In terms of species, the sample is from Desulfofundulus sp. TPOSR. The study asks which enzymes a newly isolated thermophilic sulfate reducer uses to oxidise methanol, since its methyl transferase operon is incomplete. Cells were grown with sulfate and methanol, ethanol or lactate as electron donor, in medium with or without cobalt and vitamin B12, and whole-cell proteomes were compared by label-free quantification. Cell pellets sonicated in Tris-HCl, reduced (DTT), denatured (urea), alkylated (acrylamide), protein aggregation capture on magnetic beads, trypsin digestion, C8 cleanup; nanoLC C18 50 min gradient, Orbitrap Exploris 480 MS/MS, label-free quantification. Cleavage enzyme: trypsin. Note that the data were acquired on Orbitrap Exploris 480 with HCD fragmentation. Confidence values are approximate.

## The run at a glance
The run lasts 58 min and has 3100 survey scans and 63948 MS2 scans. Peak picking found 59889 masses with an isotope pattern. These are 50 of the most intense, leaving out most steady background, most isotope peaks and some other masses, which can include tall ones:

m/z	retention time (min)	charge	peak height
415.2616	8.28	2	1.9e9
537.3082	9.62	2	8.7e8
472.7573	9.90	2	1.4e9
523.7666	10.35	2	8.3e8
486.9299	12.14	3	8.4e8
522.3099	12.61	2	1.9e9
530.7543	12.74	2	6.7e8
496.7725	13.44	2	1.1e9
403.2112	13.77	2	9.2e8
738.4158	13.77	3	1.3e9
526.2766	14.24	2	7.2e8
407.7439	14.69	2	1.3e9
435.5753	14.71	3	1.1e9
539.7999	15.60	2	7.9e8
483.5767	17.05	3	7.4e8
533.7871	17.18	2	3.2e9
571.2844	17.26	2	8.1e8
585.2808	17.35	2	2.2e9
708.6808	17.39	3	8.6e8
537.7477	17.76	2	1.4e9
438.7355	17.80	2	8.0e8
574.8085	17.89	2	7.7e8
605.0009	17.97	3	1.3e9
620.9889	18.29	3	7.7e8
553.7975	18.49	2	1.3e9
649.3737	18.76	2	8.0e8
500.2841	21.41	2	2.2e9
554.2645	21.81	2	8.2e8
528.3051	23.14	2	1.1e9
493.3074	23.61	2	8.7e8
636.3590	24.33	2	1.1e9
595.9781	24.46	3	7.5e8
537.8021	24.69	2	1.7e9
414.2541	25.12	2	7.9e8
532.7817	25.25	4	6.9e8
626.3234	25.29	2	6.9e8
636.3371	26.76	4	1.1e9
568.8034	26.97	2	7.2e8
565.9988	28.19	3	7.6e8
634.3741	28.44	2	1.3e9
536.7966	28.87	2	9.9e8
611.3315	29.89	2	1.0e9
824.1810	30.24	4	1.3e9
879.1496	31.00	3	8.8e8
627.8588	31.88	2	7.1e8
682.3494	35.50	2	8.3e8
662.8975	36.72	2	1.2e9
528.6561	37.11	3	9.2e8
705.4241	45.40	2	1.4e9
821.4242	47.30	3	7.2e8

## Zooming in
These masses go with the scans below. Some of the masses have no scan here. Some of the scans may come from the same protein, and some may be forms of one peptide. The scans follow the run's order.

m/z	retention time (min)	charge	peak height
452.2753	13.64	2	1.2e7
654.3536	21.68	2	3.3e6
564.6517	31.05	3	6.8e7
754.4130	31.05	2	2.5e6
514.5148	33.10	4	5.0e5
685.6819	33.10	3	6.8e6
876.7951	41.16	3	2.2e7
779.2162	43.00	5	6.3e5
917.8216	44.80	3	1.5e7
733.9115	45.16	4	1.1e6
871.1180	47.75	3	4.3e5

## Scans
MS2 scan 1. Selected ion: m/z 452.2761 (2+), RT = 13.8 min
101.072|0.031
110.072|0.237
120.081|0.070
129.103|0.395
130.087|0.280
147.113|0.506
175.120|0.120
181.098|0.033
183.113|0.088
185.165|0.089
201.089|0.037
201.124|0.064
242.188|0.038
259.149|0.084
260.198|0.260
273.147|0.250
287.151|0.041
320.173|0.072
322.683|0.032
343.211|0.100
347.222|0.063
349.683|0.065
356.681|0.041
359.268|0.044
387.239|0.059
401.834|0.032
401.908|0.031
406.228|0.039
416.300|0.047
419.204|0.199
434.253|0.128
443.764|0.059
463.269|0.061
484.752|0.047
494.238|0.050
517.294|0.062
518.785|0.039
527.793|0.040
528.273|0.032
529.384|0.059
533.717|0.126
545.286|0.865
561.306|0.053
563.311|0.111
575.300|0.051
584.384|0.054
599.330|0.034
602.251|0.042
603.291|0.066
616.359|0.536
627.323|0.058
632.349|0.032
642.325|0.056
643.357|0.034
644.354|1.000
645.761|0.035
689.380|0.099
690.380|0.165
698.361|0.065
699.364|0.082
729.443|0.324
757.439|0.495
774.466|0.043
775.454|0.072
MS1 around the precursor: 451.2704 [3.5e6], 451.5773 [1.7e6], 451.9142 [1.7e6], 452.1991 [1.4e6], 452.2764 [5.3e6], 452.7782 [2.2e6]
Fragment ions: 147.113 [y1 +K], 260.198 [y2 +L], 359.268 [y3 +V], 584.384 [y5 +PQ], 320.173 [b2 +RY], 545.286 [b4 +PQ], 273.147 [b4++], 644.354 [b5 +V], 322.683 [b5++], 757.439 [b6 +L], 129.103 [y1-H2O], 130.087 [y1-NH3], 242.188 [y2-H2O], 627.323 [b5-NH3], 517.294 [a4], 616.359 [a5], 729.443 [a6], 443.764 [precursor-NH3++], 101.072 [imm Q]
Candidate peptides:
* RYPQVLK (probable)

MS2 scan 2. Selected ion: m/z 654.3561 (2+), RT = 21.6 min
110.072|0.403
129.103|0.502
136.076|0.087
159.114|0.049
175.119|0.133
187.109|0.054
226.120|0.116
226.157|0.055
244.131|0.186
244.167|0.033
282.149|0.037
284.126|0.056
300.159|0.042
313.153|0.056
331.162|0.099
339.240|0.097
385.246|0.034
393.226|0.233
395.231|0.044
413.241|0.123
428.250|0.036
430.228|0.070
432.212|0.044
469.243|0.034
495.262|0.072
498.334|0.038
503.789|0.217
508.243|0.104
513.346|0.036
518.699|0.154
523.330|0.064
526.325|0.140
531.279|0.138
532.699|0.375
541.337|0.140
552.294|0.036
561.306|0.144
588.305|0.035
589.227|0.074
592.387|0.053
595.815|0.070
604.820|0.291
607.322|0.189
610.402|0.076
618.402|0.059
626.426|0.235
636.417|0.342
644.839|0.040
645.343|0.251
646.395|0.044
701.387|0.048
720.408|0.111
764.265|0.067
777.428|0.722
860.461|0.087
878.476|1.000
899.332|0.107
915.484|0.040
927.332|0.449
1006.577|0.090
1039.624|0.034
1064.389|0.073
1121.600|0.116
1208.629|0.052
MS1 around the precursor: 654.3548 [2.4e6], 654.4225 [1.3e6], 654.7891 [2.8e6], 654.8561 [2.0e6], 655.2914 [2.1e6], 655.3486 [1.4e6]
Fragment ions: 175.119 [y1 +R], 393.226 [y3 +FA], 607.322 [y5 +VD], 720.408 [y6 +L], 777.428 [y7 +G], 878.476 [y8 +T], 1006.577 [y9 +K], 503.789 [y9++], 1121.600 [y10 +D], 561.306 [y10++], 1208.629 [y11 +S], 604.820 [y11++], 187.109 [b2 +VS], 430.228 [b4 +DK], 531.279 [b5 +T], 588.305 [b6 +G], 701.387 [b7 +L], 915.484 [b9 +VD], 860.461 [y8-H2O], 552.294 [y10-H2O++], 595.815 [y11-H2O++], 284.126 [b3-H2O], 159.114 [a2], 645.343 [precursor-H2O++], 244.131 [int. DK], 313.153 [int. SDK-H2O], 331.162 [int. SDK], 432.212 [int. SDKT]
Candidate peptides:
* VSDKTGLVDFAR (secure)

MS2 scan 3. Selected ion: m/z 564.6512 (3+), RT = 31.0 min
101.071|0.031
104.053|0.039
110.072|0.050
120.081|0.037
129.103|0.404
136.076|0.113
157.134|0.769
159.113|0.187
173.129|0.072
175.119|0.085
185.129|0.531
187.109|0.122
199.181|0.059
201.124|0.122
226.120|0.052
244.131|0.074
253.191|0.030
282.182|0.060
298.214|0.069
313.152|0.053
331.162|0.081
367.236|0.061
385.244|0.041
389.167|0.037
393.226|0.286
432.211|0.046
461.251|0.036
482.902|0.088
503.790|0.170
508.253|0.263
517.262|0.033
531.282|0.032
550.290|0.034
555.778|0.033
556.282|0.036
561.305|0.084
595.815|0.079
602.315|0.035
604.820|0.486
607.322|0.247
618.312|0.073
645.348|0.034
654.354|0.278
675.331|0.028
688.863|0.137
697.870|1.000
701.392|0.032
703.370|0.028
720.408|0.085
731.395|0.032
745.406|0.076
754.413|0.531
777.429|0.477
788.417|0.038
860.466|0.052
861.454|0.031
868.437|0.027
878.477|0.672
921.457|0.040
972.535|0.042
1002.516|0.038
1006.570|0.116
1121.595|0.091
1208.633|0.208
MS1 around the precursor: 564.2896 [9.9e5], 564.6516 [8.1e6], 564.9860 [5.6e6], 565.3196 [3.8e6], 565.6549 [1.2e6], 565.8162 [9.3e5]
Relative to scan 2, the neutral mass is about 384.23 Da heavier. The peaks in common include scan 2's y7, y8, y9, y9++, y10, y10++, y11 and y11++. Shifted by that mass: that scan's b6 to 972.535 (b10 here).
Fragment ions: 175.119 [y1 +R], 393.226 [y3 +FA], 508.253 [y4 +D], 607.322 [y5 +V], 720.408 [y6 +L], 777.429 [y7 +G], 878.477 [y8 +T], 1006.570 [y9 +K], 503.790 [y9++], 1121.595 [y10 +D], 561.305 [y10++], 1208.633 [y11 +S], 604.820 [y11++], 654.354 [y12++ +V], 697.870 [y13++ +S], 754.413 [y14++ +I], 185.129 [b2 +AL], 298.214 [b3 +I], 385.244 [b4 +S], 972.535 [b10], 860.466 [y8-H2O], 861.454 [y8-NH3], 595.815 [y11-H2O++], 645.348 [y12-H2O++], 688.863 [y13-H2O++], 745.406 [y14-H2O++], 367.236 [b4-H2O], 157.134 [a2], 159.113 [int. SV-CO], 173.129 [int. IS-CO], 187.109 [int. SV], 201.124 [int. IS], 244.131 [int. DK], 313.152 [int. SDK-H2O], 331.162 [int. SDK], 389.167 [int. SVSD], 432.211 [int. SDKT], 120.081 [imm F]
Candidate peptides:
* ALISVSDKTGLVDFAR (secure)

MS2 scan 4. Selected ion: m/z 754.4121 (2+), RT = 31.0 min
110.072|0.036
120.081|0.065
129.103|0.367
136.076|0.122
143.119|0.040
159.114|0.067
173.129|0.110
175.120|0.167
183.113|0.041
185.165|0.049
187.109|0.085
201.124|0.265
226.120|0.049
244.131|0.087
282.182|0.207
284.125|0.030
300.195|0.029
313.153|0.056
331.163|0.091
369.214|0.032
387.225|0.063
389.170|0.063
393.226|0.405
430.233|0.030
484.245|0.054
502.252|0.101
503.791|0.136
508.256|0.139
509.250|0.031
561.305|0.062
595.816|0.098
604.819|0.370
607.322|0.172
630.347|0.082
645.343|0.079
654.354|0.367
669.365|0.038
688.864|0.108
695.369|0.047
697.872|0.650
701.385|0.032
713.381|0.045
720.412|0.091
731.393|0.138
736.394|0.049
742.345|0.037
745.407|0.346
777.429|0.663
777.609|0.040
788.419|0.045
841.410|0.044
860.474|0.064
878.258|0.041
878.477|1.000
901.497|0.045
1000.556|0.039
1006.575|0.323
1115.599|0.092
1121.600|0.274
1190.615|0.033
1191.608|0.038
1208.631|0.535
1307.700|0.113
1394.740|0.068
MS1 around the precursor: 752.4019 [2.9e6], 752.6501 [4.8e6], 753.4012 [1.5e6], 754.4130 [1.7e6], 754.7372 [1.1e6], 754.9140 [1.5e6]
Against scan 3, the neutral mass is about 184.12 Da lighter. The two peak together, so the shorter may have broken off the longer in the ion source. Recurring here: scan 3's y9, y9++, y10, y10++, y11, y11++, y12++ and y13++. Shifted by that mass: that scan's b4 to 201.124 (b2 here), b10 to 788.419 (b8 here).
Fragment ions: 175.120 [y1 +R], 393.226 [y3 +FA], 508.256 [y4 +D], 607.322 [y5 +V], 720.412 [y6 +L], 777.429 [y7 +G], 878.477 [y8 +T], 1006.575 [y9 +K], 503.791 [y9++], 1121.600 [y10 +D], 561.305 [y10++], 1208.631 [y11 +S], 604.819 [y11++], 1307.700 [y12 +V], 654.354 [y12++], 1394.740 [y13 +S], 697.872 [y13++], 201.124 [b2 +IS], 300.195 [b3 +V], 387.225 [b4 +S], 502.252 [b5 +D], 630.347 [b6 +K], 731.393 [b7 +T], 788.419 [b8 +G], 901.497 [b9 +L], 1115.599 [b11 +VD], 860.474 [y8-H2O], 1190.615 [y11-H2O], 1191.608 [y11-NH3], 595.816 [y11-H2O++], 645.343 [y12-H2O++], 688.864 [y13-H2O++], 183.113 [b2-H2O], 282.182 [b3-H2O], 369.214 [b4-H2O], 484.245 [b5-H2O], 713.381 [b7-H2O], 173.129 [a2], 745.407 [precursor-H2O++], 159.114 [int. SV-CO], 187.109 [int. SV], 244.131 [int. DK], 313.153 [int. SDK-H2O], 331.163 [int. SDK], 389.170 [int. SVSD], 430.233 [int. VSDK], 120.081 [imm F]
Candidate peptides:
* ISVSDKTGLVDFAR (secure)

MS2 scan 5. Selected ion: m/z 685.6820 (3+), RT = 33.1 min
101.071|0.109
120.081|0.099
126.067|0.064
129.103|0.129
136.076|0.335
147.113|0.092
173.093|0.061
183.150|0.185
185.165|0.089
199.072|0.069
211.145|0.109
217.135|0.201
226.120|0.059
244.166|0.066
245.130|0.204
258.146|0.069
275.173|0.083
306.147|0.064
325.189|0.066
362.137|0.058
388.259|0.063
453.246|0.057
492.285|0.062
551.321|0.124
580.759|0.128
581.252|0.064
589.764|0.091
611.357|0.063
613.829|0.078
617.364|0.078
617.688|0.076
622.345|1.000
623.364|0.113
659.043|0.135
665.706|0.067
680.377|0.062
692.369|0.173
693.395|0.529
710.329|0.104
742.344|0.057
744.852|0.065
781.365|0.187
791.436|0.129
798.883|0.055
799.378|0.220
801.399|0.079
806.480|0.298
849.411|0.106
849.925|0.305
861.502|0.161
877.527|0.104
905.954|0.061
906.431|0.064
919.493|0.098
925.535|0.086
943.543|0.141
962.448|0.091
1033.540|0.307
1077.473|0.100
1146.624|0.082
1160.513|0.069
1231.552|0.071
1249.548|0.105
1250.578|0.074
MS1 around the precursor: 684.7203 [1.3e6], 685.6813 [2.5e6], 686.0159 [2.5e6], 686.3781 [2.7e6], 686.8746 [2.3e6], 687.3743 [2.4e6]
Fragment ions: 147.113 [y1 +K], 275.173 [y2 +Q], 388.259 [y3 +L], 551.321 [y4 +Y], 693.395 [y6 +AA], 806.480 [y7 +I], 877.527 [y8 +A], 799.378 [b8], 962.448 [b9 +Y], 1077.473 [b10 +D], 589.764 [b11++ +T], 1249.548 [b12 +A], 129.103 [y1-H2O], 258.146 [y2-NH3], 710.329 [b7-H2O], 781.365 [b8-H2O], 1160.513 [b11-H2O], 580.759 [b11-H2O++], 1231.552 [b12-H2O], 173.093 [a2], 306.147 [int. AAY], 101.071 [imm Q], 120.081 [imm F], 136.076 [imm Y]
Candidate peptides:
* EAFAHTAAYDTAIAAYLQK (secure)

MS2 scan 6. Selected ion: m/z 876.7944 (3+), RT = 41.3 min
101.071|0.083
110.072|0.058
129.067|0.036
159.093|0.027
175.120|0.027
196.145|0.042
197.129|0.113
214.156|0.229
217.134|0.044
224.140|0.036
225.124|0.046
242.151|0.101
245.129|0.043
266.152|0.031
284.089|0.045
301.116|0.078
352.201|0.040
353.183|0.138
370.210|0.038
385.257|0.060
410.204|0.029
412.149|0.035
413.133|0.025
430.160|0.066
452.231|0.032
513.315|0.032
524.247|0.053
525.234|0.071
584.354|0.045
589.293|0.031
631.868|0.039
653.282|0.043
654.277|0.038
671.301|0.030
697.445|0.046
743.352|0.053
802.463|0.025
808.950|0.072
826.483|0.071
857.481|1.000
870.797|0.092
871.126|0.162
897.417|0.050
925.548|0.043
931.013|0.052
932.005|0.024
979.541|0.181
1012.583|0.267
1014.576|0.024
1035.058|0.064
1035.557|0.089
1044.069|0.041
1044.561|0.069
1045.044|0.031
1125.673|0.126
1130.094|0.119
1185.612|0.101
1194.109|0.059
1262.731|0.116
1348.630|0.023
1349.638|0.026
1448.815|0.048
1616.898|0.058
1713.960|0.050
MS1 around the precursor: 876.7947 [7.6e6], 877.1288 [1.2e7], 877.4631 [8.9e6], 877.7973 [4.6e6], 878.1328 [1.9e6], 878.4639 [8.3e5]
Fragment ions: 175.120 [y1 +R], 385.257 [y3 +PL], 513.315 [y4 +Q], 584.354 [y5 +A], 697.445 [y6 +L], 826.483 [y7 +E], 925.548 [y8 +V], 1012.583 [y9 +S], 1125.673 [y10 +I], 1262.731 [y11 +H], 631.868 [y11++], 1448.815 [y12 +W], 1616.898 [y14 +PA], 808.950 [y14++], 1713.960 [y15 +P], 857.481 [y15++], 931.013 [y16++ +F], 979.541 [y17++ +P], 1044.069 [y18++ +E], 1130.094 [y20++ +GD], 1194.109 [y21++ +Q], 242.151 [b2 +QI], 370.210 [b3 +Q], 671.301 [b6 +GDE], 1035.058 [y18-H2O++], 1035.557 [y18-NH3++], 1185.612 [y21-NH3++], 224.140 [b2-H2O], 225.124 [b2-NH3], 352.201 [b3-H2O], 353.183 [b3-NH3], 410.204 [b4-NH3], 524.247 [b5-H2O], 525.234 [b5-NH3], 654.277 [b6-NH3], 897.417 [b8-H2O], 1348.630 [b12-H2O], 1349.638 [b12-NH3], 743.352 [b13-H2O++], 101.071 [a1], 214.156 [a2], 870.797 [precursor-H2O+++], 871.126 [precursor-NH3+++], 217.134 [int. PF-CO], 245.129 [int. PF], 266.152 [int. PPA], 301.116 [int. QGD], 430.160 [int. QGDE], 452.231 [int. PPAW], 589.293 [int. PPAWH], 110.072 [imm H], 159.093 [imm W], 1044.561 [y18++ isotope]
Candidate peptides:
* QIQGDEPFPPAWHISVELAQPLR (secure)

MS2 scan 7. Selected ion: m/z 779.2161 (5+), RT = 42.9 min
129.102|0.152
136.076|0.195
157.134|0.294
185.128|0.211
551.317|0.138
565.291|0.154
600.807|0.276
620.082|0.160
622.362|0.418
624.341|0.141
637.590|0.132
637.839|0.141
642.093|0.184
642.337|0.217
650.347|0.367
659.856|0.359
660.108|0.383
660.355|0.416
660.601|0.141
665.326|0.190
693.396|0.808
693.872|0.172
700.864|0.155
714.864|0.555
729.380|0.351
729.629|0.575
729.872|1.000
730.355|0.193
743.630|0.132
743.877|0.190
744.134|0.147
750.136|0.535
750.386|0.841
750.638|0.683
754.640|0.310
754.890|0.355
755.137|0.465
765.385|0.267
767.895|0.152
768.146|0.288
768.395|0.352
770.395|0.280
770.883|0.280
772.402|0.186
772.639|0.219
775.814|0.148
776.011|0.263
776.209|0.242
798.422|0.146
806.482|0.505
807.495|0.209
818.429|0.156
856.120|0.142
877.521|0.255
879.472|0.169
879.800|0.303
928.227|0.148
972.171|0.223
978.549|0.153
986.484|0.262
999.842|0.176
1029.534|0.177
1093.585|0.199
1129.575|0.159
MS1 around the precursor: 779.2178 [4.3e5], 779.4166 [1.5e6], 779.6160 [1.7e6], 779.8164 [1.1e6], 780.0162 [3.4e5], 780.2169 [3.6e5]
Compared with scan 5, this peptide measures about 1837.02 Da heavier. The peaks in common include that scan's y4, y6, y7 and y8.
Fragment ions: 551.317 [y4], 622.362 [y5 +A], 693.396 [y6 +A], 806.482 [y7 +I], 877.521 [y8 +A], 978.549 [y9 +T], 1093.585 [y10 +D], 750.386 [y14++], 879.800 [y24+++], 185.128 [b2 +AL], 986.484 [b10], 798.422 [b22+++], 879.472 [b25+++ +TAA], 972.171 [b27+++ +YD], 1029.534 [b29+++ +TA], 129.102 [y1-H2O], 157.134 [a2], 775.814 [precursor-NH3^5], 136.076 [imm Y], 776.011 [precursor-NH3^5 isotope], 776.209 [precursor-NH3^5 2nd isotope]
Candidate peptides:
* ALAEGKVSDDLRLELAREAFAHTAAYDTAIAAYLQK (probable)

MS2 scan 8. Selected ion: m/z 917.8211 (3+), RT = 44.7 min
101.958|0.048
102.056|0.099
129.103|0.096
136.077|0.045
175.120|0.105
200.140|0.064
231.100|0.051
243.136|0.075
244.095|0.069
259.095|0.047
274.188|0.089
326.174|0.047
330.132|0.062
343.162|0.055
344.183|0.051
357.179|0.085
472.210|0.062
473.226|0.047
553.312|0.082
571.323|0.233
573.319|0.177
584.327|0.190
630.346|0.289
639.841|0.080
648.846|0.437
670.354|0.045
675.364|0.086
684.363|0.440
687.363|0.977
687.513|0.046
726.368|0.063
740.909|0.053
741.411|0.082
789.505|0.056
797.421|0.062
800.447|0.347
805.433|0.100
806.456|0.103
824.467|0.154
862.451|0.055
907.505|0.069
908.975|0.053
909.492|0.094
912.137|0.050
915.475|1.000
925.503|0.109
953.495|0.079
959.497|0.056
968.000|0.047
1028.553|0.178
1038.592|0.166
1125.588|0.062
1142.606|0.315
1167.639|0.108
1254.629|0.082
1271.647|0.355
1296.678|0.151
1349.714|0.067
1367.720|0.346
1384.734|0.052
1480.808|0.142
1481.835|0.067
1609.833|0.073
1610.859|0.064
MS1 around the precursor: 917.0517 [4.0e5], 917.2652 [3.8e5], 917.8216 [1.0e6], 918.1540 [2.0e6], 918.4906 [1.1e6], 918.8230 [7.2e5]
Fragment ions: 175.120 [y1 +R], 274.188 [y2 +V], 573.319 [y5 +PAM], 630.346 [y6 +G], 687.363 [y7 +G], 800.447 [y8 +I], 915.475 [y9 +D], 1028.553 [y10 +I], 1142.606 [y11 +N], 1271.647 [y12 +E], 1384.734 [y13 +I], 231.100 [b2 +ET], 344.183 [b3 +I], 571.323 [b5 +AR], 824.467 [b8 +PGV], 925.503 [b9 +T], 1038.592 [b10 +L], 1167.639 [b11 +E], 584.327 [b11++], 1296.678 [b12 +E], 648.846 [b12++], 1367.720 [b13 +A], 684.363 [b13++], 1480.808 [b14 +I], 740.909 [b14++], 1609.833 [b15 +E], 805.433 [b15++], 862.451 [b16++ +N], 1125.588 [y11-NH3], 1254.629 [y12-NH3], 326.174 [b3-H2O], 553.312 [b5-H2O], 806.456 [b8-H2O], 907.505 [b9-H2O], 639.841 [b12-H2O++], 1349.714 [b13-H2O], 675.364 [b13-H2O++], 968.000 [b18-NH3++], 102.056 [a1], 912.137 [precursor-NH3+++], 243.136 [int. LE], 244.095 [int. EN], 259.095 [int. EE], 330.132 [int. EEA], 343.162 [int. NID], 357.179 [int. IEN], 473.226 [int. TLEE], 741.411 [b14++ isotope]
Candidate peptides:
* ETIARPGVTLEEAIENIDIGGPAMVR (secure)

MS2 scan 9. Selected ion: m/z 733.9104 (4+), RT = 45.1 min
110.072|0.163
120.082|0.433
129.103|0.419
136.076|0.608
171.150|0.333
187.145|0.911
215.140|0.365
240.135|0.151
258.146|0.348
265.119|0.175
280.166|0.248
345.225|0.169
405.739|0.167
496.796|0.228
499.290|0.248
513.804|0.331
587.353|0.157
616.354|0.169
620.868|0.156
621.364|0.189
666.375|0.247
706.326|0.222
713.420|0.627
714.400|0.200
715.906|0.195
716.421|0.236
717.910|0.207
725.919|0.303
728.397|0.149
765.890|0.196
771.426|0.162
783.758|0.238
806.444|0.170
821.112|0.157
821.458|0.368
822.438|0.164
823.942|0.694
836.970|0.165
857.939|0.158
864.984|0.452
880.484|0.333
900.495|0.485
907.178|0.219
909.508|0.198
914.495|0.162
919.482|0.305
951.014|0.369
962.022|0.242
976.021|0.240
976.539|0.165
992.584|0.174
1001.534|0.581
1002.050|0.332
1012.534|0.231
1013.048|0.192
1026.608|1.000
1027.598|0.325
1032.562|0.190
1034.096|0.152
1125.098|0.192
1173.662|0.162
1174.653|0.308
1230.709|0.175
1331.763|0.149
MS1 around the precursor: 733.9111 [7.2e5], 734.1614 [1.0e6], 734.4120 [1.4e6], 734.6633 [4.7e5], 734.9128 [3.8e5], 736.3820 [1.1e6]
Fragment ions: 1026.608 [y9], 513.804 [y9++], 666.375 [y12++ +TGF], 715.906 [y13++ +V], 823.942 [y15++ +SE], 962.022 [y17++ +YI], 1012.534 [y18++ +T], 821.112 [y23+++], 215.140 [b2 +TL], 713.420 [b7], 405.739 [b8++ +P], 1173.662 [b11 +VTY], 880.484 [b17++], 129.103 [y1-H2O], 771.426 [y14-H2O++], 992.584 [b10-H2O], 496.796 [b10-H2O++], 187.145 [a2], 240.135 [int. KE-H2O], 258.146 [int. KE], 265.119 [int. TY], 120.082 [imm F], 136.076 [imm Y]
Candidate peptides:
* TLKEAGLPVTYISEVTGFPEILDGRVK (probable)

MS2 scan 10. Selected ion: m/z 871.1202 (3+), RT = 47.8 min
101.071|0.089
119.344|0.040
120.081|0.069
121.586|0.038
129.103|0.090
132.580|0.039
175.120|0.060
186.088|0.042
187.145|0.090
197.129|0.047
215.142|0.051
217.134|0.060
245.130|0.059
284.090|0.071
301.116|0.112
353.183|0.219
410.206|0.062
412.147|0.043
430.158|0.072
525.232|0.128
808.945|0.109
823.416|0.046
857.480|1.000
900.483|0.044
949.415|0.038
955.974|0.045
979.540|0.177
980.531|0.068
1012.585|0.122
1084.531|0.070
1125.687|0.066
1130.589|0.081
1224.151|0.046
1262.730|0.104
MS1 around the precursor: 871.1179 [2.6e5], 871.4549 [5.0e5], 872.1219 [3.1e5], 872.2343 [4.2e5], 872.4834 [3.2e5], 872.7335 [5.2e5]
Compared with scan 6, the neutral mass is about 17.02 Da lighter. Shared peaks include scan 6's y1, y9, y11, y15++ and y17++. Shifted by that mass: that scan's b3 to 353.183.
Fragment ions: 175.120 [y1 +R], 1012.585 [y9], 1262.730 [y11 +HI], 857.480 [y15++], 979.540 [y17++ +PF], 353.183 [b3 +(-17.03)-QIQ], 410.206 [b4 +G], 525.232 [b5 +D], 197.129 [a2], 186.088 [int. QG], 217.134 [int. PF-CO], 245.130 [int. PF], 301.116 [int. QGD], 430.158 [int. QGDE], 101.071 [imm Q], 120.081 [imm F]
Candidate peptides:
* (-17.03)-QIQGDEPFPPAWHISVELAQPLR (probable)

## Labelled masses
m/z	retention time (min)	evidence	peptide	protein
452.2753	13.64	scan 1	RYPQVLK	purH
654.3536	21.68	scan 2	VSDKTGLVDFAR	purH
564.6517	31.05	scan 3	ALISVSDKTGLVDFAR	purH
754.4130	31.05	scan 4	ISVSDKTGLVDFAR	purH
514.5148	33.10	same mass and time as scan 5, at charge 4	EAFAHTAAYDTAIAAYLQK	purH
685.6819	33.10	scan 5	EAFAHTAAYDTAIAAYLQK	purH
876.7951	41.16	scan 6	QIQGDEPFPPAWHISVELAQPLR	purH
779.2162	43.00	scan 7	ALAEGKVSDDLRLELAREAFAHTAAYDTAIAAYLQK	purH
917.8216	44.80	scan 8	ETIARPGVTLEEAIENIDIGGPAMVR	purH
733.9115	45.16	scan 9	TLKEAGLPVTYISEVTGFPEILDGRVK	purH
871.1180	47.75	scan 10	(-17.03)-QIQGDEPFPPAWHISVELAQPLR	purH

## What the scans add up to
- Scans 1, 2, 3, 4, 5, 6, 7, 8, 9 and 10: 9 peptides of Bifunctional purine biosynthesis protein PurH (purH, A0A1M6IV41, Desulfofundulus thermosubterraneus). These scans cover residues 3-18, 36-62, 104-129 and 146-211 of its 510 residues.